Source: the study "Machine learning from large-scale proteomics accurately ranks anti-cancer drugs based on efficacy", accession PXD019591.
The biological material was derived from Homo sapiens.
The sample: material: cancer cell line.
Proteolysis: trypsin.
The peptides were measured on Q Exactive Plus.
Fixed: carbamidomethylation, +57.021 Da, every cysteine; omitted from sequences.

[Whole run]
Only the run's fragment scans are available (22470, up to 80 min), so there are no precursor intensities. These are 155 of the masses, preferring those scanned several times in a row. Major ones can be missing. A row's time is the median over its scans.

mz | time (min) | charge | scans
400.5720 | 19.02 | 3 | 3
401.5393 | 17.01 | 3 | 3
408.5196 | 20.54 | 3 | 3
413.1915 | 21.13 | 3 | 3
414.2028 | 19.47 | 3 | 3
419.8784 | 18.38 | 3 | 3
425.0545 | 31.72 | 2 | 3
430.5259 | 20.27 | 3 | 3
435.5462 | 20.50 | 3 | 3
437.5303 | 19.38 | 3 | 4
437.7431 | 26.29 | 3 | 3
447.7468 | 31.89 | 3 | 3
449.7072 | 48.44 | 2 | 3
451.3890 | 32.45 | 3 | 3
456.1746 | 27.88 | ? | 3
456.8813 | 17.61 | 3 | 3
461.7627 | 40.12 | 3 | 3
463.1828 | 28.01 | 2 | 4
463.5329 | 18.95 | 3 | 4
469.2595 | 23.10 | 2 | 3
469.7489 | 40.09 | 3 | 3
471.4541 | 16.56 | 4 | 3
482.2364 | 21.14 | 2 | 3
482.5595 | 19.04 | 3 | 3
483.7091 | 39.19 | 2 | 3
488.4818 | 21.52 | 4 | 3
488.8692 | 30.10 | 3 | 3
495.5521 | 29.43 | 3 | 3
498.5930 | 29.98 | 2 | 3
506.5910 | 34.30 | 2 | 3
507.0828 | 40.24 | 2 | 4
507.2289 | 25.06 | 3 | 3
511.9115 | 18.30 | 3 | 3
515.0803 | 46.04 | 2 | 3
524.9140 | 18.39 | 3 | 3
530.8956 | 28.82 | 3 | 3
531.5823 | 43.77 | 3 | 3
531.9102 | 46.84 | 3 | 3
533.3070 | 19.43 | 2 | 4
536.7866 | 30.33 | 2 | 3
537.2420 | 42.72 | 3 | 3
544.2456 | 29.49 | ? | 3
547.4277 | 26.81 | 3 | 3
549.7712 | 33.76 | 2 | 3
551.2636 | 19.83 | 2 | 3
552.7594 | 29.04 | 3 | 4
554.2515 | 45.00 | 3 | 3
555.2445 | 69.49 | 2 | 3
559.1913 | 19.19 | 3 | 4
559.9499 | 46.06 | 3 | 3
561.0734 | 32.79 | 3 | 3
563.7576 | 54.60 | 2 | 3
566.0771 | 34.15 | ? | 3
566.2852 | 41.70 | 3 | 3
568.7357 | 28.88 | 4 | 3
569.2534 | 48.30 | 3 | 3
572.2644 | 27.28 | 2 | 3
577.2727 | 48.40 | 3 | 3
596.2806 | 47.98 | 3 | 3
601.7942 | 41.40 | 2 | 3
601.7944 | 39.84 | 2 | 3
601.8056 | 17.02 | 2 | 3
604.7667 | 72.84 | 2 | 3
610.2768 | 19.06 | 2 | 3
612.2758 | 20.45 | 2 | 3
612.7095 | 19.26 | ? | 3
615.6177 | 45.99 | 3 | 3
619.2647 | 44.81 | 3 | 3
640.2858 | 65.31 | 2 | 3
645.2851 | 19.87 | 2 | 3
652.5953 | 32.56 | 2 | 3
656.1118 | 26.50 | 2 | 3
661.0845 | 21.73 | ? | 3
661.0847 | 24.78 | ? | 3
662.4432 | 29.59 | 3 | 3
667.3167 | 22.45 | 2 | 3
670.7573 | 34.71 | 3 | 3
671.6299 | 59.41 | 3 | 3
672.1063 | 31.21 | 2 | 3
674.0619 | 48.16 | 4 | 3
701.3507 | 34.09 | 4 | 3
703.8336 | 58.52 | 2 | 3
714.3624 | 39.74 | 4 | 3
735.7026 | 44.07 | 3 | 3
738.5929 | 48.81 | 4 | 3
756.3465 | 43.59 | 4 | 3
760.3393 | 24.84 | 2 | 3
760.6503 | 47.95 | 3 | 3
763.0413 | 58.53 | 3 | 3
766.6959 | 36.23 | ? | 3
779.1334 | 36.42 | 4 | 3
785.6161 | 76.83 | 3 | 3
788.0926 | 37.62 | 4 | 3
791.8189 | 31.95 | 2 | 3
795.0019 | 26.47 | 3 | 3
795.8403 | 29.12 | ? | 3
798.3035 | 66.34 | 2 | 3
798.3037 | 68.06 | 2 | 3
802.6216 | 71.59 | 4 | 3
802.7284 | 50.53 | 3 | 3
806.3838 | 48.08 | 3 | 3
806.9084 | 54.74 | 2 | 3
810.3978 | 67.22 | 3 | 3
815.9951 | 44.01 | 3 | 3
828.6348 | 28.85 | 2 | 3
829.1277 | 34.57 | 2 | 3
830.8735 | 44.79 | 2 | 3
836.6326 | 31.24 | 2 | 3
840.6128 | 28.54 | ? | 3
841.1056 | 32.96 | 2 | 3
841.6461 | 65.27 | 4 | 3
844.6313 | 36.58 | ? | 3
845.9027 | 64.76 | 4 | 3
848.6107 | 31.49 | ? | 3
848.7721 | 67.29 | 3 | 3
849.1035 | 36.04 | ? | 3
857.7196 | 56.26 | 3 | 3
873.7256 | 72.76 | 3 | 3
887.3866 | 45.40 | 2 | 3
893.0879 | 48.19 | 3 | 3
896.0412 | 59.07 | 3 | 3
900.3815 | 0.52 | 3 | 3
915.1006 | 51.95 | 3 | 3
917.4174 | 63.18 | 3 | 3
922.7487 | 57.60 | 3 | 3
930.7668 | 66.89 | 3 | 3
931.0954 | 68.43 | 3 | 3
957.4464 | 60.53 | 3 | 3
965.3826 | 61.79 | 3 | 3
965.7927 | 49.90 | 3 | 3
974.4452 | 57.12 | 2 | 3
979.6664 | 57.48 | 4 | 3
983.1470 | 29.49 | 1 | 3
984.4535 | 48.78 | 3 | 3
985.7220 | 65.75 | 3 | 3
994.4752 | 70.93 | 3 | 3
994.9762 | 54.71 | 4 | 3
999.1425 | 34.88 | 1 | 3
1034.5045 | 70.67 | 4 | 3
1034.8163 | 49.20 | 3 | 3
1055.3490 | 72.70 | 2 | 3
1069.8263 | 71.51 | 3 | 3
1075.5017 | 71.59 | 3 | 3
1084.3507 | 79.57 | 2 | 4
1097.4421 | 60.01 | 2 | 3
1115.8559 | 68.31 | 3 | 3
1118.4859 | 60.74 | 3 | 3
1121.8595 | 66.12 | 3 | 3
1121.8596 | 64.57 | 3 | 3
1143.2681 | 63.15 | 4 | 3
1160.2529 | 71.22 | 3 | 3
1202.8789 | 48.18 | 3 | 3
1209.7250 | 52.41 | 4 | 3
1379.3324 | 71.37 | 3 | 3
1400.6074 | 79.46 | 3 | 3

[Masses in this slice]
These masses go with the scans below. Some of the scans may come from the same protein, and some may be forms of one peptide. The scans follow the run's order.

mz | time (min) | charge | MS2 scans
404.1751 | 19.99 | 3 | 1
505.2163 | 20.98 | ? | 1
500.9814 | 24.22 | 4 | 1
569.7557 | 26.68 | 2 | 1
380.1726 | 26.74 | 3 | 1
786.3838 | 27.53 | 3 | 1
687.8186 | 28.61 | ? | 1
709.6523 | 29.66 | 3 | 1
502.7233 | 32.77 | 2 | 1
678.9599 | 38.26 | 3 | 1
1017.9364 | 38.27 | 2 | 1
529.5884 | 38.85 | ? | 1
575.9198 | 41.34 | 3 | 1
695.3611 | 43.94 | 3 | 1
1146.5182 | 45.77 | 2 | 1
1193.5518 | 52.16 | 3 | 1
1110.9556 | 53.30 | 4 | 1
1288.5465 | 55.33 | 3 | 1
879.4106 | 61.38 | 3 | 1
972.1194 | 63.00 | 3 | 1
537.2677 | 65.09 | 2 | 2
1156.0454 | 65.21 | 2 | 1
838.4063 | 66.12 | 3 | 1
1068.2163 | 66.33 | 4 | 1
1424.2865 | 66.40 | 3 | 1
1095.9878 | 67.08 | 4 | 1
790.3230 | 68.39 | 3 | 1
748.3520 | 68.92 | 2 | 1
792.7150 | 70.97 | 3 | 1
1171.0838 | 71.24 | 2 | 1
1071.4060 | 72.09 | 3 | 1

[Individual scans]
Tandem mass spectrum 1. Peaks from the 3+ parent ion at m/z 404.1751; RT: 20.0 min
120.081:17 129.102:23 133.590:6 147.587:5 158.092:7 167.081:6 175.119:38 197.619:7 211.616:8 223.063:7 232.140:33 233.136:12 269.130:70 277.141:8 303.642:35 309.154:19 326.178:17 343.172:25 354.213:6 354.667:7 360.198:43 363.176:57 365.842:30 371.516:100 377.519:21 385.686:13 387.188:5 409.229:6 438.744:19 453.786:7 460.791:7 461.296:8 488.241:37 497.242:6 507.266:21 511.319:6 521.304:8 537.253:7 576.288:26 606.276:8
Best match: HRQDS[Phospho]FQGR [99%]
From: Phosphatase and actin regulator 3 (PHACTR3, Q96KR7)
Fragment annotation:
120.081 17 imm(F)
129.102 23 n/a
133.590 6 n/a
147.587 5 b2(2+)
158.092 7 y1-NH3
167.081 6 n/a
175.119 38 y1
197.619 7 n/a
211.616 8 b3(2+)
223.063 7 n/a
232.140 33 y2
233.136 12 n/a
269.130 70 b4(2+)
277.141 8 b2-NH3
303.642 35 b5-H3PO4(2+)
309.154 19 n/a
326.178 17 n/a
343.172 25 y3-NH3
354.213 6 n/a
354.667 7 n/a
360.198 43 y3
363.176 57 n/a
365.842 30 n/a
371.516 100 parent-H3PO4(3+)
377.519 21 n/a
385.686 13 n/a
387.188 5 n/a
409.229 6 n/a
438.744 19 n/a
453.786 7 n/a
460.791 7 n/a
461.296 8 n/a
488.241 37 y8-H3PO4(2+)
497.242 6 n/a
507.266 21 y4
511.319 6 n/a
521.304 8 n/a
537.253 7 b4
576.288 26 y5-H3PO4
606.276 8 b5-H3PO4

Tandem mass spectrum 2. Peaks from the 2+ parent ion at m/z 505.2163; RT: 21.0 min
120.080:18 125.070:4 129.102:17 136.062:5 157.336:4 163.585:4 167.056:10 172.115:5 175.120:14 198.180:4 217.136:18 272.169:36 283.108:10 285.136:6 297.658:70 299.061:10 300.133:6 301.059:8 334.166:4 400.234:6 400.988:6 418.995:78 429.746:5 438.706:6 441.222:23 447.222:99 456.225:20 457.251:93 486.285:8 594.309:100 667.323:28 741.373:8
Best match: S[Phospho]TFHGQPR [75%]; or ST[Phospho]FHGQPR [25%]
From: MAP/microtubule affinity-regulating kinase 3 (MARK3, P27448)
Fragment annotation under the best match:
120.080 18 imm(F)
125.070 4 n/a
129.102 17 n/a
136.062 5 n/a
157.336 4 n/a
163.585 4 n/a
167.056 10 n/a
172.115 5 n/a
175.120 14 y1
198.180 4 n/a
217.136 18 n/a
272.169 36 y2
283.108 10 n/a
285.136 6 FH internal
297.658 70 y5(2+)
299.061 10 n/a
300.133 6 n/a
301.059 8 n/a
334.166 4 n/a
400.234 6 y3
400.988 6 n/a
418.995 78 n/a
429.746 5 n/a
438.706 6 n/a
441.222 23 n/a
447.222 99 n/a
456.225 20 parent-H3PO4(2+)
457.251 93 y4
486.285 8 n/a
594.309 100 y5
667.323 28 n/a
741.373 8 y6

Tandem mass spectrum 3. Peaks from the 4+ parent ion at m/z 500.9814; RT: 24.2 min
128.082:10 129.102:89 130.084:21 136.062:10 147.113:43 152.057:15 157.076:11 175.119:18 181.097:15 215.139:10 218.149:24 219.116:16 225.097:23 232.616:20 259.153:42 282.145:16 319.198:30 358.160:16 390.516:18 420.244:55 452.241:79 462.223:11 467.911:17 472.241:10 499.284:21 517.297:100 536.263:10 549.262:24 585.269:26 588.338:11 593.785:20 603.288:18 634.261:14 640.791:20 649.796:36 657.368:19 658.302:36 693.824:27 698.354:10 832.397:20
Best match: KSHSS[Phospho]PSLHQDEAPTTAK [60%]; or KSHS[Phospho]SPSLHQDEAPTTAK [15%]; or KSHSSPS[Phospho]LHQDEAPTTAK [15%]; or KS[Phospho]HSSPSLHQDEAPTTAK [10%]
From: PH and SEC7 domain-containing protein 4 (PSD4, Q8NDX1)
Fragment annotation under the best match:
128.082 10 n/a
129.102 89 y1-H2O
130.084 21 y1-NH3
136.062 10 n/a
147.113 43 y1
152.057 15 n/a
157.076 11 n/a
175.119 18 n/a
181.097 15 n/a
215.139 10 n/a
218.149 24 y2
219.116 16 n/a
225.097 23 SH internal
232.616 20 n/a
259.153 42 y5(2+)
282.145 16 n/a
319.198 30 y3
358.160 16 n/a
390.516 18 n/a
420.244 55 y4
452.241 79 n/a
462.223 11 n/a
467.911 17 n/a
472.241 10 b9-H3PO4(2+)
499.284 21 y5-H2O
517.297 100 y5
536.263 10 b10-H3PO4(2+)
549.262 24 y10(2+)
585.269 26 b10(2+)
588.338 11 y6
593.785 20 b11-H3PO4(2+)
603.288 18 n/a
634.261 14 b11-NH3(2+)
640.791 20 n/a
649.796 36 n/a
657.368 19 n/a
658.302 36 b12-H3PO4(2+)
693.824 27 b13-H3PO4(2+)
698.354 10 n/a
832.397 20 y8

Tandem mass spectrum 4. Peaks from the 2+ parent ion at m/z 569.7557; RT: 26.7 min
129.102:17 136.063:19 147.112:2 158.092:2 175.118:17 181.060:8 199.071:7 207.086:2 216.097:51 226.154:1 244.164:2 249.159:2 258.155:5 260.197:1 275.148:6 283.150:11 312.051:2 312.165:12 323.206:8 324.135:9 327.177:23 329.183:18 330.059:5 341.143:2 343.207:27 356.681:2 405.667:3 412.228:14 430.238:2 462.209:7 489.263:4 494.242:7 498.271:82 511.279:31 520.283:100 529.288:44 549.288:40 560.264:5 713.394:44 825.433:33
Best match: SQLYHS[Phospho]PAR [99%]
From: ELAV-like protein 1 (ELAVL1, Q15717)
Fragment annotation:
129.102 17 n/a
136.063 19 n/a
147.112 2 n/a
158.092 2 y1-NH3
175.118 17 y1
181.060 8 n/a
199.071 7 b2-NH3
207.086 2 n/a
216.097 51 b2
226.154 1 n/a
244.164 2 n/a
249.159 2 n/a
258.155 5 n/a
260.197 1 n/a
275.148 6 y5-H3PO4(2+)
283.150 11 n/a
312.051 2 n/a
312.165 12 n/a
323.206 8 n/a
324.135 9 y5(2+)
327.177 23 n/a
329.183 18 b3
330.059 5 n/a
341.143 2 n/a
343.207 27 y3
356.681 2 y6-H3PO4(2+)
405.667 3 y6(2+)
412.228 14 y4-H3PO4
430.238 2 n/a
462.209 7 y7(2+)
489.263 4 n/a
494.242 7 n/a
498.271 82 n/a
511.279 31 n/a
520.283 100 n/a
529.288 44 n/a
549.288 40 y5-H3PO4
560.264 5 n/a
713.394 44 n/a
825.433 33 y7-H3PO4

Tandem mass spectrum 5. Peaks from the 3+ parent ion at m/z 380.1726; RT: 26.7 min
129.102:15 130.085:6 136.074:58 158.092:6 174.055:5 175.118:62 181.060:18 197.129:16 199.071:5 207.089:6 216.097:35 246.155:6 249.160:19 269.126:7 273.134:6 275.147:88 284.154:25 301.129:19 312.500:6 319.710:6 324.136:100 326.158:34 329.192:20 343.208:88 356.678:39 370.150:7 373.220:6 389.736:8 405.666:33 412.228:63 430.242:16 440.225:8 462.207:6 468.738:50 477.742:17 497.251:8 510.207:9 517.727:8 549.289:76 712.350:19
The same neutral mass as scan 4, in a different charge state and at about the same time. Shared peaks include scan 4's b2, y1, y3, y5(2+), y6(2+) and y7(2+).
Best match: SQLYHS[Phospho]PAR [99%]
From: ELAV-like protein 1 (ELAVL1, Q15717)
Fragment annotation:
129.102 15 n/a
130.085 6 n/a
136.074 58 imm(Y)
158.092 6 y1-NH3
174.055 5 n/a
175.118 62 y1
181.060 18 n/a
197.129 16 n/a
199.071 5 b2-NH3
207.089 6 n/a
216.097 35 b2
246.155 6 y2
249.160 19 n/a
269.126 7 n/a
273.134 6 YH-CO internal
275.147 88 y5-H3PO4(2+)
284.154 25 n/a
301.129 19 YH internal
312.500 6 n/a
319.710 6 n/a
324.136 100 y5(2+)
326.158 34 n/a
329.192 20 n/a
343.208 88 y3
356.678 39 y6-H3PO4(2+)
370.150 7 n/a
373.220 6 n/a
389.736 8 n/a
405.666 33 y6(2+)
412.228 63 y4-H3PO4
430.242 16 n/a
440.225 8 n/a
462.207 6 y7(2+)
468.738 50 n/a
477.742 17 n/a
497.251 8 n/a
510.207 9 y4
517.727 8 y8-NH3(2+)
549.289 76 y5-H3PO4
712.350 19 y6-H3PO4

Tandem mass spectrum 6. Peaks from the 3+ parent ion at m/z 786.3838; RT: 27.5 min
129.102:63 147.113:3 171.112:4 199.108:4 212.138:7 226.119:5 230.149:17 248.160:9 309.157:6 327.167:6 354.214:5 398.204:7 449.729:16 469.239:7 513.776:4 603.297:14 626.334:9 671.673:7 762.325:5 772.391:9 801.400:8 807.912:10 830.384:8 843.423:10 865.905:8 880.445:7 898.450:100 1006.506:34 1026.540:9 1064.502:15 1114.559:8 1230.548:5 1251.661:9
Best match: TKPTQAAGPSS[Phospho]PQKPPTPEETK [75%]; or TKPTQAAGPS[Phospho]SPQKPPTPEETK [15%]
From: DNA repair protein XRCC1 (XRCC1, P18887)
Fragment annotation under the best match:
129.102 63 y1-H2O
147.113 3 y1
171.112 4 PT-CO internal
199.108 4 PT internal
212.138 7 b2-H2O
226.119 5 PQ internal
230.149 17 b2
248.160 9 y2
309.157 6 PTQ-H2O internal
327.167 6 PTQ internal
354.214 5 PQK internal
398.204 7 PTQA internal
449.729 16 y8(2+)
469.239 7 PTQAA internal
513.776 4 y9(2+)
603.297 14 y5
626.334 9 y11(2+)
671.673 7 n/a
762.325 5 n/a
772.391 9 n/a
801.400 8 y7
807.912 10 n/a
830.384 8 y15(2+)
843.423 10 n/a
865.905 8 y16(2+)
880.445 7 y8-H2O
898.450 100 y8
1006.506 34 b20-H3PO4(2+)
1026.540 9 y9
1064.502 15 y20(2+)
1114.559 8 n/a
1230.548 5 n/a
1251.661 9 y11

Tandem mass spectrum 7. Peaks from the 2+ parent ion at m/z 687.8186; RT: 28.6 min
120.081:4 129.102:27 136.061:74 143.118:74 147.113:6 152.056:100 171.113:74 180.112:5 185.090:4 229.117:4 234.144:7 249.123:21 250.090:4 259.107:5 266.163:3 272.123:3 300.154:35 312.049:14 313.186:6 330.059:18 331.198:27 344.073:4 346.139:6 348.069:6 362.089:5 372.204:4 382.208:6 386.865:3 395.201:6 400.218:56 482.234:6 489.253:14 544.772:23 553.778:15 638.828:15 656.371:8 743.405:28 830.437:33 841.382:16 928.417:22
Best match: AVEFSSGAKS[Phospho]PSK [99%]
From: Adenomatous polyposis coli protein (APC, P25054)
Fragment annotation:
120.081 4 imm(F)
129.102 27 y1-H2O
136.061 74 n/a
143.118 74 a2
147.113 6 y1
152.056 100 n/a
171.113 74 b2
180.112 5 n/a
185.090 4 PS internal
229.117 4 VE internal
234.144 7 y2
249.123 21 n/a
250.090 4 n/a
259.107 5 n/a
266.163 3 n/a
272.123 3 n/a
300.154 35 b3
312.049 14 n/a
313.186 6 y3-H2O
330.059 18 n/a
331.198 27 y3
344.073 4 n/a
346.139 6 n/a
348.069 6 n/a
362.089 5 n/a
372.204 4 y8-H3PO4(2+)
382.208 6 n/a
386.865 3 n/a
395.201 6 n/a
400.218 56 y4-H3PO4
482.234 6 n/a
489.253 14 y10-H3PO4(2+)
544.772 23 n/a
553.778 15 y11-H3PO4(2+)
638.828 15 parent-H3PO4(2+)
656.371 8 y7-H3PO4
743.405 28 y8-H3PO4
830.437 33 y9-H3PO4
841.382 16 y8
928.417 22 y9

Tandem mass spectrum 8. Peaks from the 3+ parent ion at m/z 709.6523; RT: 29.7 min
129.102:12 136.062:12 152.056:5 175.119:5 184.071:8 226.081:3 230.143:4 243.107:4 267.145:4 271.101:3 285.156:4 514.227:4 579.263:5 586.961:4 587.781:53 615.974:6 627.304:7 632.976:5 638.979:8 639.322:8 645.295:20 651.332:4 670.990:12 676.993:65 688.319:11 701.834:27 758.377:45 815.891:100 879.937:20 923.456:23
Best match: GGS[Phospho]SKDLLDNQSQEEQRR [95%]
From: Eukaryotic translation initiation factor 4 gamma 3 (EIF4G3, O43432)
Fragment annotation:
129.102 12 n/a
136.062 12 n/a
152.056 5 n/a
175.119 5 y1
184.071 8 b3-H3PO4
226.081 3 n/a
230.143 4 y3(2+)
243.107 4 NQ internal
267.145 4 n/a
271.101 3 b4-H3PO4
285.156 4 n/a
514.227 4 b6-H3PO4
579.263 5 y9-NH3(2+)
586.961 4 n/a
587.781 53 y9(2+)
615.974 6 y15(3+)
627.304 7 b7-H3PO4
632.976 5 n/a
638.979 8 n/a
639.322 8 n/a
645.295 20 y10(2+)
651.332 4 n/a
670.990 12 n/a
676.993 65 parent-H3PO4(3+)
688.319 11 n/a
701.834 27 y11(2+)
758.377 45 y12(2+)
815.891 100 y13(2+)
879.937 20 y14(2+)
923.456 23 y15(2+)

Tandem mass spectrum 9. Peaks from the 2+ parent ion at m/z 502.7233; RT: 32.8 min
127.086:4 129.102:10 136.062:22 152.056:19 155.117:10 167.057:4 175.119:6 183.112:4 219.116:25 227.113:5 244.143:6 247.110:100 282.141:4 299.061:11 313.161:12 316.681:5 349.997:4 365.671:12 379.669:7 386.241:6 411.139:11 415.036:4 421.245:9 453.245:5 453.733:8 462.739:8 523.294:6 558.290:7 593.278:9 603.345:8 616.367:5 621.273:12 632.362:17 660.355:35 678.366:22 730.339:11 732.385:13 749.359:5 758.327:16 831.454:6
Best match: SRS[Phospho]PLHPM [95%]
From: E3 ubiquitin-protein ligase RLIM (RLIM, Q9NVW2)
Fragment annotation:
127.086 4 n/a
129.102 10 n/a
136.062 22 n/a
152.056 19 n/a
155.117 10 n/a
167.057 4 n/a
175.119 6 n/a
183.112 4 n/a
219.116 25 n/a
227.113 5 b2-NH3
244.143 6 b2
247.110 100 y2
282.141 4 n/a
299.061 11 n/a
313.161 12 b3-H3PO4
316.681 5 n/a
349.997 4 n/a
365.671 12 n/a
379.669 7 b6(2+)
386.241 6 n/a
411.139 11 b3
415.036 4 n/a
421.245 9 n/a
453.245 5 n/a
453.733 8 parent-H3PO4(2+)
462.739 8 n/a
523.294 6 b5-H3PO4
558.290 7 n/a
593.278 9 a5
603.345 8 n/a
616.367 5 n/a
621.273 12 b5
632.362 17 n/a
660.355 35 b6-H3PO4
678.366 22 n/a
730.339 11 a6
732.385 13 n/a
749.359 5 n/a
758.327 16 b6
831.454 6 n/a

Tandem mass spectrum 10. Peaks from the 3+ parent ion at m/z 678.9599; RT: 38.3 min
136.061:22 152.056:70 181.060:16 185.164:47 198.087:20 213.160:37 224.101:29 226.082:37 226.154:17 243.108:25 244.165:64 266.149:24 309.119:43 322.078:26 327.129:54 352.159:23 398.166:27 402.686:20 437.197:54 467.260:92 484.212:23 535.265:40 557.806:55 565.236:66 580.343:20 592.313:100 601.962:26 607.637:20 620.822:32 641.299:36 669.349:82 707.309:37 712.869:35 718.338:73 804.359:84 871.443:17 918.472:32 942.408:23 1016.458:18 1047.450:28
Best match: QNTASPGS[Phospho]PVNSHLPGS[Phospho]PK [85%]
From: PH and SEC7 domain-containing protein 4 (PSD4, Q8NDX1)
Fragment annotation:
136.061 22 n/a
152.056 70 n/a
181.060 16 n/a
185.164 47 n/a
198.087 20 n/a
213.160 37 n/a
224.101 29 n/a
226.082 37 b2-NH3
226.154 17 y2-H2O
243.108 25 b2
244.165 64 y2
266.149 24 n/a
309.119 43 n/a
322.078 26 PGS[Phospho] internal
327.129 54 b3-NH3
352.159 23 n/a
398.166 27 b4-NH3
402.686 20 n/a
437.197 54 n/a
467.260 92 y5-H3PO4
484.212 23 b5-H2O
535.265 40 PVNSH internal
557.806 55 y11-H3PO4(2+)
565.236 66 y5
580.343 20 y6-H3PO4
592.313 100 n/a
601.962 26 n/a
607.637 20 n/a
620.822 32 n/a
641.299 36 y12-H3PO4(2+)
669.349 82 n/a
707.309 37 n/a
712.869 35 n/a
718.338 73 y14-H3PO4(2+)
804.359 84 b16-NH3(2+)
871.443 17 n/a
918.472 32 y9-H3PO4
942.408 23 n/a
1016.458 18 y9
1047.450 28 n/a

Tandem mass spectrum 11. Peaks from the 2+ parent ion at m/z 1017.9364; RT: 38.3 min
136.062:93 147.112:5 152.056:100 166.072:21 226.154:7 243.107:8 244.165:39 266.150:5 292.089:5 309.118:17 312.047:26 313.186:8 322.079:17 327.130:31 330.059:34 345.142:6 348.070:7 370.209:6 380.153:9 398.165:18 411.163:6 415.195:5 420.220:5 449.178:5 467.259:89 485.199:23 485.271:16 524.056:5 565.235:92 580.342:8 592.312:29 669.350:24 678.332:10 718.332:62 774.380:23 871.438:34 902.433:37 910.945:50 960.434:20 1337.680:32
Same neutral mass as scan 10, at another charge and at about the same time. A modification may sit on another residue here, which would move the fragments between the two sites. The peaks in common include scan 10's b2, y2 and y5.
Best match: QNTASPGSPVNS[Phospho]HLPGS[Phospho]PK [55%]; or QNTASPGS[Phospho]PVNSHLPGS[Phospho]PK [45%]
From: PH and SEC7 domain-containing protein 4 (PSD4, Q8NDX1)
Fragment annotation under the best match:
136.062 93 n/a
147.112 5 y1
152.056 100 n/a
166.072 21 n/a
226.154 7 y2-H2O
243.107 8 b2
244.165 39 y2
266.150 5 n/a
292.089 5 n/a
309.118 17 n/a
312.047 26 n/a
313.186 8 y3-H3PO4
322.079 17 PGS[Phospho] internal
327.130 31 b3-NH3
330.059 34 n/a
345.142 6 n/a
348.070 7 n/a
370.209 6 y4-H3PO4
380.153 9 n/a
398.165 18 b4-NH3
411.163 6 y3
415.195 5 b4
420.220 5 n/a
449.178 5 n/a
467.259 89 y5-H3PO4
485.199 23 b5-NH3
485.271 16 n/a
524.056 5 n/a
565.235 92 y5
580.342 8 y6-H3PO4
592.312 29 n/a
669.350 24 n/a
678.332 10 n/a
718.332 62 y14-H3PO4(2+)
774.380 23 n/a
871.438 34 n/a
902.433 37 n/a
910.945 50 n/a
960.434 20 n/a
1337.680 32 n/a

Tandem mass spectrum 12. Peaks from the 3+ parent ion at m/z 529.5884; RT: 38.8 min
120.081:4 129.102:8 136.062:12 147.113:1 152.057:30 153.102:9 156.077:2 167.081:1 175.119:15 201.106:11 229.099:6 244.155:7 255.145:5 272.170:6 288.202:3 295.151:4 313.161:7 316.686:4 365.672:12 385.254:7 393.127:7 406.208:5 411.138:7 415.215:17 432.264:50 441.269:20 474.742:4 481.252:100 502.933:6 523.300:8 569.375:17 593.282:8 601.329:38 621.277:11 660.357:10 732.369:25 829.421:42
Relative to scan 9, this peptide measures about 582.31 Da heavier. Recurring here: that scan's b3 and b5. Shifted by that mass: scan 9's y2 to 829.421 (y7 here).
Best match: SRS[Phospho]PLHPMSEIPR [55%]; or S[Phospho]RSPLHPMSEIPR [45%]
From: E3 ubiquitin-protein ligase RLIM (RLIM, Q9NVW2)
Fragment annotation under the best match:
120.081 4 n/a
129.102 8 n/a
136.062 12 n/a
147.113 1 n/a
152.057 30 n/a
153.102 9 n/a
156.077 2 n/a
167.081 1 n/a
175.119 15 y1
201.106 11 PM-CO internal
229.099 6 PM internal
244.155 7 n/a
255.145 5 y2-NH3
272.170 6 y2
288.202 3 n/a
295.151 4 n/a
313.161 7 b3-H3PO4
316.686 4 n/a
365.672 12 n/a
385.254 7 y3
393.127 7 b3-H2O
406.208 5 y7-H2O(2+)
411.138 7 b3
415.215 17 y7(2+)
432.264 50 n/a
441.269 20 n/a
474.742 4 y8-H2O(2+)
481.252 100 n/a
502.933 6 n/a
523.300 8 b5-H3PO4
569.375 17 n/a
593.282 8 a5
601.329 38 y5
621.277 11 b5
660.357 10 b6-H3PO4
732.369 25 y6
829.421 42 y7

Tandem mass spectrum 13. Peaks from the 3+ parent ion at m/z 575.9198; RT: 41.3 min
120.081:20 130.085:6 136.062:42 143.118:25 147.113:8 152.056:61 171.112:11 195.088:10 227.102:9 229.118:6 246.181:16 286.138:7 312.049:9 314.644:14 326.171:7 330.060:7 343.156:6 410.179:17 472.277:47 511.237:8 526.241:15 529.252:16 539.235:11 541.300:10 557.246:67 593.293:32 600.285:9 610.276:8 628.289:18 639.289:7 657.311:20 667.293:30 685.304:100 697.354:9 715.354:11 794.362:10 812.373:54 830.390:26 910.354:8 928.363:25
Best match: HGGTGFAGIDSSS[Phospho]PEVK [85%]; or HGGTGFAGIDSS[Phospho]SPEVK [10%]; or HGGTGFAGIDS[Phospho]SSPEVK [5%]
From: Poly(rC)-binding protein 1 (PCBP1, Q15365)
Fragment annotation under the best match:
120.081 20 imm(F)
130.085 6 y1-NH3
136.062 42 n/a
143.118 25 GI-CO internal
147.113 8 y1
152.056 61 n/a
171.112 11 GI internal
195.088 10 b2
227.102 9 PE internal
229.118 6 ID internal
246.181 16 y2
286.138 7 GID internal
312.049 9 n/a
314.644 14 b7(2+)
326.171 7 PEV internal
330.060 7 n/a
343.156 6 b8(2+)
410.179 17 b5
472.277 47 y4
511.237 8 n/a
526.241 15 n/a
529.252 16 a6
539.235 11 b6-H2O
541.300 10 y5-H3PO4
557.246 67 b6
593.293 32 n/a
600.285 9 a7
610.276 8 b7-H2O
628.289 18 b7
639.289 7 n/a
657.311 20 a8
667.293 30 b8-H2O
685.304 100 b8
697.354 9 n/a
715.354 11 n/a
794.362 10 n/a
812.373 54 n/a
830.390 26 y8-H3PO4
910.354 8 y8-H2O
928.363 25 y8

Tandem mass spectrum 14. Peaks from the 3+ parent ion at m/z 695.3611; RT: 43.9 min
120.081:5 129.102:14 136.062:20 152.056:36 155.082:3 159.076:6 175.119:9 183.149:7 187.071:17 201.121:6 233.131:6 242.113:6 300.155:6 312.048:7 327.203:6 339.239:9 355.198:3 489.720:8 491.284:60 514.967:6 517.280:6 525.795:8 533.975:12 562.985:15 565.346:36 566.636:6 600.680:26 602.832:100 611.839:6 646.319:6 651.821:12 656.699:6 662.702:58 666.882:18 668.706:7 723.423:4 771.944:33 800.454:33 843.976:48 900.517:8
Best match: GELSGPLKPGS[Phospho]PYRPPVPR [99%]
From: Genetic suppressor element 1 (GSE1, Q14687)
Fragment annotation:
120.081 5 n/a
129.102 14 n/a
136.062 20 n/a
152.056 36 n/a
155.082 3 GP internal
159.076 6 a2
175.119 9 y1
183.149 7 n/a
187.071 17 b2
201.121 6 n/a
233.131 6 n/a
242.113 6 SGP internal
300.155 6 b3
312.048 7 n/a
327.203 6 n/a
339.239 9 PLK internal
355.198 3 LSGP internal
489.720 8 n/a
491.284 60 y8(2+)
514.967 6 n/a
517.280 6 n/a
525.795 8 y9-H3PO4(2+)
533.975 12 n/a
562.985 15 n/a
565.346 36 y5
566.636 6 n/a
600.680 26 n/a
602.832 100 y11-H3PO4(2+)
611.839 6 n/a
646.319 6 n/a
651.821 12 y11(2+)
656.699 6 n/a
662.702 58 parent-H3PO4(3+)
666.882 18 y12-H3PO4(2+)
668.706 7 n/a
723.423 4 y13-H3PO4(2+)
771.944 33 y14-H3PO4(2+)
800.454 33 y15-H3PO4(2+)
843.976 48 y16-H3PO4(2+)
900.517 8 y17-H3PO4(2+)

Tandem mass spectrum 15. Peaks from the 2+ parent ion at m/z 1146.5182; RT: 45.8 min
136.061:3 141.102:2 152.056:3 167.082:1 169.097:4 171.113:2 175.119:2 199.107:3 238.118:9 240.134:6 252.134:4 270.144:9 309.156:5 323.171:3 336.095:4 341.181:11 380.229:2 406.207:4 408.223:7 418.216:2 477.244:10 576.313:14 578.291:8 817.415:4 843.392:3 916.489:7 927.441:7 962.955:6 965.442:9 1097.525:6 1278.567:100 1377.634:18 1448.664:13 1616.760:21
Best match: TPAAPAS[Phospho]PAAVPSEGSGGSTTGWR [90%]
From: Major centromere autoantigen B (CENPB, P07199)
Fragment annotation:
136.061 3 n/a
141.102 2 PA-CO internal
152.056 3 n/a
167.082 1 n/a
169.097 4 PA internal
171.113 2 a2
175.119 2 y1
199.107 3 b2
238.118 9 n/a
240.134 6 PAA internal
252.134 4 b3-H2O
270.144 9 b3
309.156 5 n/a
323.171 3 b4-H2O
336.095 4 PAS[Phospho] internal
341.181 11 b4
380.229 2 n/a
406.207 4 n/a
408.223 7 PAAPA internal
418.216 2 y3
477.244 10 n/a
576.313 14 n/a
578.291 8 b7-H3PO4
817.415 4 b10-H3PO4
843.392 3 y18-H3PO4(2+)
916.489 7 b11-H3PO4
927.441 7 y20-H3PO4(2+)
962.955 6 y21-H3PO4(2+)
965.442 9 y10
1097.525 6 parent-H3PO4(2+)
1278.567 100 y13
1377.634 18 y14
1448.664 13 y15
1616.760 21 y17

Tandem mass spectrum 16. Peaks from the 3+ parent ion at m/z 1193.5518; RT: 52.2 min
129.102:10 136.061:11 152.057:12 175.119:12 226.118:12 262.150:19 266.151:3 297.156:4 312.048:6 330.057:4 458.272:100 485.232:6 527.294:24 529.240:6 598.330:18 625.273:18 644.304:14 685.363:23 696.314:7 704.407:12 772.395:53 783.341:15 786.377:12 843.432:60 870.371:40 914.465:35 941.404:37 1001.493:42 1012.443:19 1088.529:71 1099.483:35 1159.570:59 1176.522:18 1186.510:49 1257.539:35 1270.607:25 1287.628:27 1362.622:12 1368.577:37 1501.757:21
Best match: INKTS[Phospho]PVTASDPAGPSYAAATLQASSAASSAS[Phospho]PVSR [60%]; or INKTSPVTAS[Phospho]DPAGPSYAAATLQASSAASSAS[Phospho]PVSR [10%]; or INKT[Phospho]SPVTASDPAGPSYAAATLQASSAASSAS[Phospho]PVSR [10%]; or INKTSPVT[Phospho]ASDPAGPSYAAATLQASSAASSAS[Phospho]PVSR [5%]
From: DNA repair protein XRCC1 (XRCC1, P18887)
Fragment annotation under the best match:
129.102 10 n/a
136.061 11 n/a
152.057 12 n/a
175.119 12 y1
226.118 12 PAG internal
262.150 19 y2
266.151 3 n/a
297.156 4 n/a
312.048 6 n/a
330.057 4 n/a
458.272 100 y4
485.232 6 n/a
527.294 24 y5-H3PO4
529.240 6 n/a
598.330 18 y6-H3PO4
625.273 18 y5
644.304 14 n/a
685.363 23 y7-H3PO4
696.314 7 y6
704.407 12 n/a
772.395 53 y8-H3PO4
783.341 15 y7
786.377 12 n/a
843.432 60 y9-H3PO4
870.371 40 y8
914.465 35 y10-H3PO4
941.404 37 y9
1001.493 42 y11-H3PO4
1012.443 19 y10
1088.529 71 y12-H3PO4
1099.483 35 y11
1159.570 59 y13-H3PO4
1176.522 18 b11-H2O
1186.510 49 y12
1257.539 35 y13
1270.607 25 n/a
1287.628 27 y14-H3PO4
1362.622 12 b13
1368.577 37 y14-NH3
1501.757 21 y16-H3PO4

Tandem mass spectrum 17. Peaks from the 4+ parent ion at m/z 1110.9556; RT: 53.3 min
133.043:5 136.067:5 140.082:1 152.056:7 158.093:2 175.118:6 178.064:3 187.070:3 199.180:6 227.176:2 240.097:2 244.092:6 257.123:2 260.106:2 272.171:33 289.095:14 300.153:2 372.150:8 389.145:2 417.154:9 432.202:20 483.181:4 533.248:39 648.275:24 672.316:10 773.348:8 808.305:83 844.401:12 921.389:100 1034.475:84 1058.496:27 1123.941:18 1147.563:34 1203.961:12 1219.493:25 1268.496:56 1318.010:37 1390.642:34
Best match: KGEEEVTAVDGYET[Phospho]DHQDYCEVCQQGGEIILCDTCPR [50%]; or KGEEEVTAVDGY[Phospho]ETDHQDYCEVCQQGGEIILCDTCPR [20%]; or KGEEEVTAVDGYETDHQDY[Phospho]CEVCQQGGEIILCDTCPR [15%]
From: Chromodomain-helicase-DNA-binding protein 4 (CHD4, Q14839)
Fragment annotation under the best match:
133.043 5 imm(C(cam))
136.067 5 n/a
140.082 1 n/a
152.056 7 n/a
158.093 2 y1-NH3
175.118 6 y1
178.064 3 n/a
187.070 3 GE internal
199.180 6 II-CO internal
227.176 2 II internal
240.097 2 n/a
244.092 6 QD internal
257.123 2 QQ internal
260.106 2 VC internal
272.171 33 y2
289.095 14 CQ internal
300.153 2 GEI internal
372.150 8 QGGE internal
389.145 2 CEV internal
417.154 9 CQQ internal
432.202 20 y3
483.181 4 n/a
533.248 39 y4
648.275 24 y5
672.316 10 b6
773.348 8 n/a
808.305 83 y6
844.401 12 b8
921.389 100 y7
1034.475 84 y8
1058.496 27 b10
1123.941 18 b19(2+)
1147.563 34 y9
1203.961 12 b20(2+)
1219.493 25 b21-H3PO4(2+)
1268.496 56 n/a
1318.010 37 b22(2+)
1390.642 34 y12

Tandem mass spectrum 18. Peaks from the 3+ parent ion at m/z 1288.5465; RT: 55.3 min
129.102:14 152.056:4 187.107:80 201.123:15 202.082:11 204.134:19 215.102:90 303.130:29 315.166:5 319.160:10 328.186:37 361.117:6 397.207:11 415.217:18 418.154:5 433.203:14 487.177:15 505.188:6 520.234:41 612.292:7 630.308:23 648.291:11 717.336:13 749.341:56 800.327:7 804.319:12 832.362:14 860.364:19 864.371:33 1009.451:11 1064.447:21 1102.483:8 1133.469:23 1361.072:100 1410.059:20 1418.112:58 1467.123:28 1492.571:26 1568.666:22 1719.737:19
Best match: DVISNTSDVIGTCEAADVAQKVDEDS[Phospho]AEDTQSNDGK [99%]
From: STE20-like serine/threonine-protein kinase (SLK, Q9H2G2)
Fragment annotation:
129.102 14 y1-H2O
152.056 4 n/a
187.107 80 a2
201.123 15 IS internal
202.082 11 SN internal
204.134 19 y2
215.102 90 b2
303.130 29 SNT internal
315.166 5 ISN internal
319.160 10 y3
328.186 37 b3
361.117 6 CEA internal
397.207 11 b4-H2O
415.217 18 b4
418.154 5 NTSD internal
433.203 14 y4
487.177 15 n/a
505.188 6 n/a
520.234 41 y5
612.292 7 b6-H2O
630.308 23 b6
648.291 11 y6
717.336 13 b7
749.341 56 y7
800.327 7 n/a
804.319 12 n/a
832.362 14 b8
860.364 19 y16-H3PO4(2+)
864.371 33 y8
1009.451 11 y19-H3PO4(2+)
1064.447 21 y10
1102.483 8 y21-H3PO4(2+)
1133.469 23 y11-H3PO4
1361.072 100 n/a
1410.059 20 n/a
1418.112 58 y27-H3PO4(2+)
1467.123 28 n/a
1492.571 26 y14-H3PO4
1568.666 22 y30-H3PO4(2+)
1719.737 19 y16-H3PO4

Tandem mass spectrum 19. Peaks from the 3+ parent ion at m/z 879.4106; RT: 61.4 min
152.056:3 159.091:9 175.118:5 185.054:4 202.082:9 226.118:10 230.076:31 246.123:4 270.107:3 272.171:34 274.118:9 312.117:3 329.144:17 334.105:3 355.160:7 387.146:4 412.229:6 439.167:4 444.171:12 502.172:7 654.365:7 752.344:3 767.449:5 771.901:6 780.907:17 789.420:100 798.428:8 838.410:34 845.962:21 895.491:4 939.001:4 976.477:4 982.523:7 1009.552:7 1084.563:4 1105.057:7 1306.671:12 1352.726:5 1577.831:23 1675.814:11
Best match: NDVDMSWIPQETLNQINKAS[Phospho]PR [99%]
From: Translocon-associated protein subunit alpha (SSR1, P43307)
Fragment annotation:
152.056 3 n/a
159.091 9 imm(W)
175.118 5 y1
185.054 4 n/a
202.082 9 a2
226.118 10 PQ internal
230.076 31 b2
246.123 4 SW-CO internal
270.107 3 n/a
272.171 34 y2
274.118 9 SW internal
312.117 3 b3-NH3
329.144 17 b3
334.105 3 DMS internal
355.160 7 PQE internal
387.146 4 n/a
412.229 6 y4-H3PO4
439.167 4 y3
444.171 12 b4
502.172 7 n/a
654.365 7 y6-H3PO4
752.344 3 y6
767.449 5 y7-H3PO4
771.901 6 n/a
780.907 17 n/a
789.420 100 y14-H3PO4(2+)
798.428 8 n/a
838.410 34 y14(2+)
845.962 21 y15-H3PO4(2+)
895.491 4 n/a
939.001 4 y16-H3PO4(2+)
976.477 4 n/a
982.523 7 y17-H3PO4(2+)
1009.552 7 y9-H3PO4
1084.563 4 n/a
1105.057 7 n/a
1306.671 12 n/a
1352.726 5 y12-H3PO4
1577.831 23 y14-H3PO4
1675.814 11 y14

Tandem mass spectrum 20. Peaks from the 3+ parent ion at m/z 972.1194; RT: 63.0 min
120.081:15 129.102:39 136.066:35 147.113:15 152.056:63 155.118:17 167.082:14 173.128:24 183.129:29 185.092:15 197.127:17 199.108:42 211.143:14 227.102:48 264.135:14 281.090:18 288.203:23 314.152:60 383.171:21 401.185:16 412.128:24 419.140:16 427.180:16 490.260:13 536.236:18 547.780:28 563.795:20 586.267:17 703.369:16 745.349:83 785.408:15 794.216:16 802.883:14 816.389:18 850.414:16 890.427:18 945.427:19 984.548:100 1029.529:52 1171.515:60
Best match: unidentified

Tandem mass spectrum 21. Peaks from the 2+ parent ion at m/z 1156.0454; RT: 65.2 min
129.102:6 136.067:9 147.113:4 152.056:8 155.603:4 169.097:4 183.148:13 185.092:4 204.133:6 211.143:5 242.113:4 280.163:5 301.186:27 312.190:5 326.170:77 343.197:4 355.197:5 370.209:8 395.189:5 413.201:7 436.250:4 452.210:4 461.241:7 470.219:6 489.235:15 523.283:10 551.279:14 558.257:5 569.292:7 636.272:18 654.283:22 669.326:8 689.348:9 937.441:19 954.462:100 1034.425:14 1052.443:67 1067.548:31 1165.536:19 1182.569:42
Best match: VGSPLDYSLVDLPSTNGQS[Phospho]PGK [90%]
From: Remodeling and spacing factor 1 (RSF1, Q96T23)
Fragment annotation:
129.102 6 a2
136.067 9 n/a
147.113 4 y1
152.056 8 n/a
155.603 4 n/a
169.097 4 n/a
183.148 13 PL-CO internal
185.092 4 SP internal
204.133 6 y2
211.143 5 PL internal
242.113 4 GSP internal
280.163 5 n/a
301.186 27 y3
312.190 5 n/a
326.170 77 PLD internal
343.197 4 n/a
355.197 5 GSPL internal
370.209 8 y4-H3PO4
395.189 5 n/a
413.201 7 SPLD internal
436.250 4 b5-H2O
452.210 4 n/a
461.241 7 n/a
470.219 6 n/a
489.235 15 PLDY internal
523.283 10 n/a
551.279 14 b6-H2O
558.257 5 n/a
569.292 7 b6
636.272 18 n/a
654.283 22 n/a
669.326 8 y7-H3PO4
689.348 9 PLDYSL internal
937.441 19 n/a
954.462 100 y10-H3PO4
1034.425 14 y10-H2O
1052.443 67 y10
1067.548 31 y11-H3PO4
1165.536 19 y11
1182.569 42 y12-H3PO4

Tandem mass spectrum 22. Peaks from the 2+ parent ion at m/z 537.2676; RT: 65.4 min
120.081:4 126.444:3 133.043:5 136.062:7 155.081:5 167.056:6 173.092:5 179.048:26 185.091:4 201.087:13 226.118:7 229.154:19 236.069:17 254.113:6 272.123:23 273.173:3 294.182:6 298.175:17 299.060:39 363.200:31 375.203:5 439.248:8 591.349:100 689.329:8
Best match: EAALPPVS[Phospho]PL [99%]
From: Eukaryotic translation initiation factor 4 gamma 1 (EIF4G1, Q04637)
Fragment annotation:
120.081 4 n/a
126.444 3 n/a
133.043 5 n/a
136.062 7 n/a
155.081 5 n/a
167.056 6 n/a
173.092 5 a2
179.048 26 n/a
185.091 4 n/a
201.087 13 b2
226.118 7 n/a
229.154 19 y2
236.069 17 n/a
254.113 6 b3-H2O
272.123 23 b3
273.173 3 n/a
294.182 6 PPV internal
298.175 17 y3-H3PO4
299.060 39 n/a
363.200 31 n/a
375.203 5 n/a
439.248 8 n/a
591.349 100 y6-H3PO4
689.329 8 y6

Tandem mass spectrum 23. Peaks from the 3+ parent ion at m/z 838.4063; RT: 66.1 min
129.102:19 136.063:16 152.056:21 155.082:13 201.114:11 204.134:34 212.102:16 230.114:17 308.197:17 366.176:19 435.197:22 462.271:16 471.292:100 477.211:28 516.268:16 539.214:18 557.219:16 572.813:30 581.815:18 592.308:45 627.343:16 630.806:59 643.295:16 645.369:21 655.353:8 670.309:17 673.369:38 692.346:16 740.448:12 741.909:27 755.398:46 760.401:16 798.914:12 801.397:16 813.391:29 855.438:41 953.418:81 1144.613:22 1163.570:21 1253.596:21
Best match: LGDSSDLLSPGGPGPPLPMSS[Phospho]PGLGK [75%]; or LGDSSDLLSPGGPGPPLPMS[Phospho]SPGLGK [15%]
From: RAS guanyl-releasing protein 4 (RASGRP4, Q8TDF6)
Fragment annotation under the best match:
129.102 19 y1-H2O
136.063 16 n/a
152.056 21 n/a
155.082 13 PG internal
201.114 11 n/a
204.134 34 y2
212.102 16 PGG internal
230.114 17 n/a
308.197 17 PPL internal
366.176 19 PGGPG internal
435.197 22 n/a
462.271 16 PGPPL internal
471.292 100 y5
477.211 28 y9(2+)
516.268 16 n/a
539.214 18 n/a
557.219 16 b6-H2O
572.813 30 n/a
581.815 18 y12-H3PO4(2+)
592.308 45 n/a
627.343 16 y7-H3PO4
630.806 59 y12(2+)
643.295 16 n/a
645.369 21 n/a
655.353 8 n/a
670.309 17 b7-H2O
673.369 38 n/a
692.346 16 n/a
740.448 12 n/a
741.909 27 n/a
755.398 46 n/a
760.401 16 n/a
798.914 12 n/a
801.397 16 b8
813.391 29 y17(2+)
855.438 41 y9-H3PO4
953.418 81 y9
1144.613 22 n/a
1163.570 21 n/a
1253.596 21 b14

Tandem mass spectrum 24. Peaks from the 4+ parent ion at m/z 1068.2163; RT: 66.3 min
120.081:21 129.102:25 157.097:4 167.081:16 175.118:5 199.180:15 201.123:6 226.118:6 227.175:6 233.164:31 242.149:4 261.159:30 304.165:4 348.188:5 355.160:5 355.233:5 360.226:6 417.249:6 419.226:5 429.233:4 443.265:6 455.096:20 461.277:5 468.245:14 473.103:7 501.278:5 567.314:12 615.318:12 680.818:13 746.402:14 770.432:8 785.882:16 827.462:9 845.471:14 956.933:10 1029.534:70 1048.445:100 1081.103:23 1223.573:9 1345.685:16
Best match: FIVTLDGVPS[Phospho]PPGYMSDQEEDMCFEGMKPVNQTAASNK [60%]; or FIVTLDGVPSPPGYMS[Phospho]DQEEDMCFEGMKPVNQTAASNK [15%]; or FIVTLDGVPSPPGY[Phospho]MSDQEEDMCFEGMKPVNQTAASNK [10%]
From: Zinc finger CCCH domain-containing protein 14 (ZC3H14, Q6PJT7)
Fragment annotation under the best match:
120.081 21 imm(F)
129.102 25 y1-H2O
157.097 4 GV internal
167.081 16 n/a
175.118 5 n/a
199.180 15 n/a
201.123 6 VT internal
226.118 6 n/a
227.175 6 n/a
233.164 31 a2
242.149 4 n/a
261.159 30 b2
304.165 4 n/a
348.188 5 y3
355.160 5 n/a
355.233 5 n/a
360.226 6 b3
417.249 6 n/a
419.226 5 y4
429.233 4 VTLD internal
443.265 6 b4-H2O
455.096 20 n/a
461.277 5 b4
468.245 14 n/a
473.103 7 n/a
501.278 5 n/a
567.314 12 n/a
615.318 12 n/a
680.818 13 n/a
746.402 14 b7
770.432 8 n/a
785.882 16 n/a
827.462 9 b8-H2O
845.471 14 b8
956.933 10 y17(2+)
1029.534 70 y10
1048.445 100 n/a
1081.103 23 n/a
1223.573 9 n/a
1345.685 16 y13

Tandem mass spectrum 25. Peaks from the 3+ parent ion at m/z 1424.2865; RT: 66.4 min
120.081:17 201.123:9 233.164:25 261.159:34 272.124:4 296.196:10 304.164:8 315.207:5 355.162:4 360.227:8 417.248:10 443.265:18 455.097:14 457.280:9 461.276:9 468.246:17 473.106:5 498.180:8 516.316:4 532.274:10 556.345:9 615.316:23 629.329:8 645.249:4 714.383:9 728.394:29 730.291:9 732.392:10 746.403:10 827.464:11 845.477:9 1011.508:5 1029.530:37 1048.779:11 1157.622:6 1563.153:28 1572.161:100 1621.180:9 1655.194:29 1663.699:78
Best match: FIVTLDGVPSPPGYMS[Phospho]DQEEDMCFEGMKPVNQTAASNK selected as M+1 [35%]; or FIVTLDGVPS[Phospho]PPGYMSDQEEDMCFEGMKPVNQTAASNK selected as M+1 [15%]; or FIVTLDGVPSPPGY[Phospho]MSDQEEDMCFEGMKPVNQTAASNK selected as M+1 [10%]
From: Zinc finger CCCH domain-containing protein 14 (ZC3H14, Q6PJT7), if the peptide is right
Fragment annotation under the best match:
120.081 17 imm(F)
201.123 9 VT internal
233.164 25 a2
261.159 34 b2
272.124 4 DGV internal
296.196 10 n/a
304.164 8 n/a
315.207 5 n/a
355.162 4 n/a
360.227 8 b3
417.248 10 n/a
443.265 18 b4-H2O
455.097 14 n/a
457.280 9 n/a
461.276 9 b4
468.246 17 n/a
473.106 5 n/a
498.180 8 n/a
516.316 4 n/a
532.274 10 n/a
556.345 9 b5-H2O
615.316 23 n/a
629.329 8 n/a
645.249 4 n/a
714.383 9 n/a
728.394 29 b7-H2O
730.291 9 n/a
732.392 10 n/a
746.403 10 b7
827.464 11 b8-H2O
845.477 9 b8
1011.508 5 y10-H2O
1029.530 37 y10
1048.779 11 n/a
1157.622 6 y11
1563.153 28 n/a
1572.161 100 b28-H3PO4(2+)
1621.180 9 b28(2+)
1655.194 29 n/a
1663.699 78 n/a

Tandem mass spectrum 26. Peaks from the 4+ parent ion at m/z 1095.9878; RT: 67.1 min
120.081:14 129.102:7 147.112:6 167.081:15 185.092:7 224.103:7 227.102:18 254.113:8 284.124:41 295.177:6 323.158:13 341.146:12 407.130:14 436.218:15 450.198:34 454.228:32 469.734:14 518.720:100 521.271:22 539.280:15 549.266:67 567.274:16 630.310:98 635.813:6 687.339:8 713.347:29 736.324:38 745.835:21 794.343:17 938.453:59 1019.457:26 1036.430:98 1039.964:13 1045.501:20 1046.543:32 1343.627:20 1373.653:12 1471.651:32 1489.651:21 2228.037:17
Best match: FATSLPHFPGCAGPTEDELSLPEGPS[Phospho]VPSSSLPQT[Phospho]PEQEK [20%]; or FATSLPHFPGCAGPTEDELSLPEGPSVPS[Phospho]SSLPQT[Phospho]PEQEK [20%]; or FATSLPHFPGCAGPTEDELSLPEGPSVPSS[Phospho]SLPQT[Phospho]PEQEK [15%]
From: WD repeat-containing protein 62 (WDR62, O43379), if the peptide is right
Fragment annotation under the best match:
120.081 14 imm(F)
129.102 7 y1-H2O
147.112 6 y1
167.081 15 PS-H2O internal
185.092 7 PS internal
224.103 7 n/a
227.102 18 PE internal
254.113 8 n/a
284.124 41 PEG internal
295.177 6 n/a
323.158 13 n/a
341.146 12 n/a
407.130 14 PQT[Phospho] internal
436.218 15 n/a
450.198 34 n/a
454.228 32 n/a
469.734 14 y8-H3PO4(2+)
518.720 100 y8(2+)
521.271 22 n/a
539.280 15 n/a
549.266 67 n/a
567.274 16 n/a
630.310 98 y5
635.813 6 n/a
687.339 8 n/a
713.347 29 y6-H3PO4
736.324 38 n/a
745.835 21 n/a
794.343 17 n/a
938.453 59 y8-H3PO4
1019.457 26 n/a
1036.430 98 y8
1039.964 13 n/a
1045.501 20 n/a
1046.543 32 n/a
1343.627 20 b13
1373.653 12 n/a
1471.651 32 n/a
1489.651 21 y13-H2O
2228.037 17 b21

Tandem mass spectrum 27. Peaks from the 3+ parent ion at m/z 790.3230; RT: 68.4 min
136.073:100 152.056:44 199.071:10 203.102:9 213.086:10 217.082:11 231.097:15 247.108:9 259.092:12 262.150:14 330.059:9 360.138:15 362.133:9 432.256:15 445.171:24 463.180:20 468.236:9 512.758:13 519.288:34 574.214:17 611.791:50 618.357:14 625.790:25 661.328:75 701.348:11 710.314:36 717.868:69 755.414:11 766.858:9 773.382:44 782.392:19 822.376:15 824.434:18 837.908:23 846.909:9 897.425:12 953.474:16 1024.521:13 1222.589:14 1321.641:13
Best match: ESYTEEIVS[Phospho]EAES[Phospho]HVSGISR [99%]
From: Deoxynucleotidyltransferase terminal-interacting protein 2 (DNTTIP2, Q5QJE6)
Fragment annotation:
136.073 100 n/a
152.056 44 n/a
199.071 10 b2-H2O
203.102 9 n/a
213.086 10 n/a
217.082 11 b2
231.097 15 n/a
247.108 9 n/a
259.092 12 n/a
262.150 14 y2
330.059 9 n/a
360.138 15 TEE internal
362.133 9 b3-H2O
432.256 15 y4
445.171 24 n/a
463.180 20 b4-H2O
468.236 9 n/a
512.758 13 y10-H3PO4(2+)
519.288 34 y5
574.214 17 n/a
611.791 50 n/a
618.357 14 y6
625.790 25 n/a
661.328 75 n/a
701.348 11 n/a
710.314 36 y13-H3PO4(2+)
717.868 69 n/a
755.414 11 y7
766.858 9 y14-H3PO4(2+)
773.382 44 n/a
782.392 19 n/a
822.376 15 n/a
824.434 18 y8-H3PO4
837.908 23 n/a
846.909 9 n/a
897.425 12 n/a
953.474 16 y9-H3PO4
1024.521 13 y10-H3PO4
1222.589 14 n/a
1321.641 13 n/a

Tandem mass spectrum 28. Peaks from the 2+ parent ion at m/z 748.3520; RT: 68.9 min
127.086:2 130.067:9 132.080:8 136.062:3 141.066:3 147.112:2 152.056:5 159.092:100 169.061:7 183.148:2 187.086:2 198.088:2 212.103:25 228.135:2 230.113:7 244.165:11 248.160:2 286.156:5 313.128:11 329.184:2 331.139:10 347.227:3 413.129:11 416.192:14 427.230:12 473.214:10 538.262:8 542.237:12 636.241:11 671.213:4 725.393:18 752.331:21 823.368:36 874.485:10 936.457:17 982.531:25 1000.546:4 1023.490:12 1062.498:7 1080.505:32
Best match: none found

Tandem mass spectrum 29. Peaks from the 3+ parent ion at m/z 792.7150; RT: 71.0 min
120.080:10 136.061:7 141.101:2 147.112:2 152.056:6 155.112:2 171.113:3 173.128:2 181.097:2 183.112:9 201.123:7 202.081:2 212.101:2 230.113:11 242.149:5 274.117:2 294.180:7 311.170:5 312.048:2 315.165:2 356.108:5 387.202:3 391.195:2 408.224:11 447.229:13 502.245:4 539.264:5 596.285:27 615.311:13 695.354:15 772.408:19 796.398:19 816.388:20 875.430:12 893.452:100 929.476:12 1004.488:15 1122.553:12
Best match: LDFGS[Phospho]LSNLQVTQPTVGMNFK [80%]; or LDFGSLS[Phospho]NLQVTQPTVGMNFK [20%]
From: Small ribosomal subunit protein eS17 (RPS17, P08708)
Fragment annotation under the best match:
120.080 10 imm(F)
136.061 7 n/a
141.101 2 n/a
147.112 2 y1
152.056 6 n/a
155.112 2 n/a
171.113 3 n/a
173.128 2 n/a
181.097 2 n/a
183.112 9 n/a
201.123 7 a2
202.081 2 SN internal
212.101 2 TQ-H2O internal
230.113 11 TQ internal
242.149 5 LQ internal
274.117 2 n/a
294.180 7 y2
311.170 5 n/a
312.048 2 n/a
315.165 2 LSN internal
356.108 5 n/a
387.202 3 n/a
391.195 2 y3-NH3
408.224 11 y3
447.229 13 y8(2+)
502.245 4 n/a
539.264 5 y4
596.285 27 y5
615.311 13 b6-H3PO4
695.354 15 y6
772.408 19 n/a
796.398 19 y7
816.388 20 b8-H3PO4
875.430 12 n/a
893.452 100 y8
929.476 12 b9-H3PO4
1004.488 15 y9-NH3
1122.553 12 y10

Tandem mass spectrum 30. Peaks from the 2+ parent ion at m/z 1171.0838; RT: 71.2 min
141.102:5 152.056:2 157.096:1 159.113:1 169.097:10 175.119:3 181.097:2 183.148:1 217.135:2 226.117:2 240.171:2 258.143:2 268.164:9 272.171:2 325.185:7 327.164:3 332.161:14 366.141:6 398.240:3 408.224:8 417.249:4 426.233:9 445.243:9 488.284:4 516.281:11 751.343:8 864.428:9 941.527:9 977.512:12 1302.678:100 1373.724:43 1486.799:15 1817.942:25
Best match: S[Phospho]VVGTPAYLAPEVLLNQGYNR [99%]
From: Serine/threonine-protein kinase D2 (PRKD2, Q9BZL6)
Fragment annotation:
141.102 5 n/a
152.056 2 n/a
157.096 1 VG internal
159.113 1 n/a
169.097 10 b2-H3PO4
175.119 3 y1
181.097 2 n/a
183.148 1 n/a
217.135 2 n/a
226.117 2 n/a
240.171 2 n/a
258.143 2 VGT internal
268.164 9 b3-H3PO4
272.171 2 n/a
325.185 7 b4-H3PO4
327.164 3 GTPA internal
332.161 14 PAY internal
366.141 6 b3
398.240 3 n/a
408.224 8 n/a
417.249 4 n/a
426.233 9 b5-H3PO4
445.243 9 PAYL internal
488.284 4 n/a
516.281 11 PAYLA internal
751.343 8 y6
864.428 9 y7
941.527 9 n/a
977.512 12 y8
1302.678 100 y11
1373.724 43 y12
1486.799 15 y13
1817.942 25 y16

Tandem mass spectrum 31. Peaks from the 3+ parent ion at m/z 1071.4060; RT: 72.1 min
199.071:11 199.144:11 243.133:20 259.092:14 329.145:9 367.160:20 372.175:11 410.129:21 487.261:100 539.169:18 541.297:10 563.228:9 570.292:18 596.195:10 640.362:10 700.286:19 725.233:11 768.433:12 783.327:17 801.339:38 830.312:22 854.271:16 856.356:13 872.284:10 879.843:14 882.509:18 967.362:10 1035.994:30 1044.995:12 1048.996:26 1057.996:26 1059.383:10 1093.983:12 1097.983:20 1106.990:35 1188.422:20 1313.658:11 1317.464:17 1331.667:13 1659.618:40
Best match: EDNS[Phospho]EGEEILEEVGGDLEEEDDHHMEF [90%]
From: Chromodomain-helicase-DNA-binding protein 4 (CHD4, Q14839)
Fragment annotation:
199.071 11 n/a
199.144 11 n/a
243.133 20 n/a
259.092 14 n/a
329.145 9 VGGD internal
367.160 20 n/a
372.175 11 EEI internal
410.129 21 n/a
487.261 100 n/a
539.169 18 n/a
541.297 10 n/a
563.228 9 y4
570.292 18 n/a
596.195 10 n/a
640.362 10 n/a
700.286 19 y5
725.233 11 n/a
768.433 12 n/a
783.327 17 n/a
801.339 38 n/a
830.312 22 y14(2+)
854.271 16 n/a
856.356 13 n/a
872.284 10 b8-H3PO4
879.843 14 y15(2+)
882.509 18 n/a
967.362 10 n/a
1035.994 30 n/a
1044.995 12 n/a
1048.996 26 n/a
1057.996 26 n/a
1059.383 10 y8
1093.983 12 n/a
1097.983 20 n/a
1106.990 35 n/a
1188.422 20 y9
1313.658 11 n/a
1317.464 17 y10
1331.667 13 n/a
1659.618 40 y14

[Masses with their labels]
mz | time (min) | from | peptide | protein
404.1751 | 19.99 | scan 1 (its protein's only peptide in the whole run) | HRQDS[Phospho]FQGR | PHACTR3 (rests on one peptide)
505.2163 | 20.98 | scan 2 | S[Phospho]TFHGQPR (site uncertain) | MARK3
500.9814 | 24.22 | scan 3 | KSHSS[Phospho]PSLHQDEAPTTAK (site uncertain) | PSD4
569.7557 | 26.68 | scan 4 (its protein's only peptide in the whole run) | SQLYHS[Phospho]PAR | ELAVL1 (rests on one peptide)
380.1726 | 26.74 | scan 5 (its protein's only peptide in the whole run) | SQLYHS[Phospho]PAR | ELAVL1 (rests on one peptide)
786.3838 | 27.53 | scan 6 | TKPTQAAGPSS[Phospho]PQKPPTPEETK (site uncertain) | XRCC1
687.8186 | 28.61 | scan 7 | AVEFSSGAKS[Phospho]PSK | APC
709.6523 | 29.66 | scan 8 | GGS[Phospho]SKDLLDNQSQEEQRR | EIF4G3
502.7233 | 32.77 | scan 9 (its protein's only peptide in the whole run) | SRS[Phospho]PLHPM | RLIM (rests on one peptide)
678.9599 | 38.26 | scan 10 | QNTASPGS[Phospho]PVNSHLPGS[Phospho]PK | PSD4
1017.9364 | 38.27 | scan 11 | QNTASPGSPVNS[Phospho]HLPGS[Phospho]PK (site uncertain) | PSD4
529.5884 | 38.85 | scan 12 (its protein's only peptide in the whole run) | SRS[Phospho]PLHPMSEIPR (site uncertain) | RLIM (rests on one peptide)
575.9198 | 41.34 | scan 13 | HGGTGFAGIDSSS[Phospho]PEVK (site uncertain) | PCBP1
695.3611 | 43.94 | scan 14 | GELSGPLKPGS[Phospho]PYRPPVPR | GSE1
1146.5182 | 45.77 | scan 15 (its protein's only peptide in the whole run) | TPAAPAS[Phospho]PAAVPSEGSGGSTTGWR | CENPB (rests on one peptide)
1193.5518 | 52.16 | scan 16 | INKTS[Phospho]PVTASDPAGPSYAAATLQASSAASSAS[Phospho]PVSR (site uncertain) | XRCC1
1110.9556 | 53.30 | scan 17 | KGEEEVTAVDGYET[Phospho]DHQDYCEVCQQGGEIILCDTCPR (site uncertain) | CHD4
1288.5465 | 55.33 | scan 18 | DVISNTSDVIGTCEAADVAQKVDEDS[Phospho]AEDTQSNDGK | SLK
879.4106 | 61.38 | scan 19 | NDVDMSWIPQETLNQINKAS[Phospho]PR | SSR1
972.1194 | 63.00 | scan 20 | unknown | -
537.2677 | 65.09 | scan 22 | EAALPPVS[Phospho]PL | EIF4G1
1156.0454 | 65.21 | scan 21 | VGSPLDYSLVDLPSTNGQS[Phospho]PGK | RSF1
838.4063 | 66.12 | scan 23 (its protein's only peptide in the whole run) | LGDSSDLLSPGGPGPPLPMSS[Phospho]PGLGK (site uncertain) | RASGRP4 (rests on one peptide)
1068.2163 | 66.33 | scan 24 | FIVTLDGVPS[Phospho]PPGYMSDQEEDMCFEGMKPVNQTAASNK (site uncertain) | ZC3H14
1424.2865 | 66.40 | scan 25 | FIVTLDGVPSPPGYMS[Phospho]DQEEDMCFEGMKPVNQTAASNK selected as M+1 (only a guess) | ZC3H14, if the peptide is right
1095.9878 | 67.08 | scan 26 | FATSLPHFPGCAGPTEDELSLPEGPS[Phospho]VPSSSLPQT[Phospho]PEQEK (only a guess) | WDR62, if the peptide is right
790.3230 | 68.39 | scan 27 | ESYTEEIVS[Phospho]EAES[Phospho]HVSGISR | DNTTIP2
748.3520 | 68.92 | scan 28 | unknown | -
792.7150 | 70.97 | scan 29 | LDFGS[Phospho]LSNLQVTQPTVGMNFK (site uncertain) | RPS17
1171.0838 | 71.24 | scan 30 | S[Phospho]VVGTPAYLAPEVLLNQGYNR | PRKD2
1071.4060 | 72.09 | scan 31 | EDNS[Phospho]EGEEILEEVGGDLEEEDDHHMEF | CHD4

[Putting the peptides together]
- Scans 3, 10 and 11: 2 peptides of PH and SEC7 domain-containing protein 4 (PSD4, Q8NDX1). These scans cover residues 127-145 and 1016-1033 of its 1056 residues.
- Scans 6 and 16: 2 peptides of DNA repair protein XRCC1 (XRCC1, P18887). These scans cover residues 195-230 and 437-458 of its 633 residues.
- Scans 9 and 12: 2 peptides of E3 ubiquitin-protein ligase RLIM (RLIM, Q9NVW2). These scans cover residues 228-240 of its 624 residues.
- Scans 17 and 31: 2 peptides of Chromodomain-helicase-DNA-binding protein 4 (CHD4, Q14839). These scans cover residues 354-390 and 425-451 of its 1912 residues.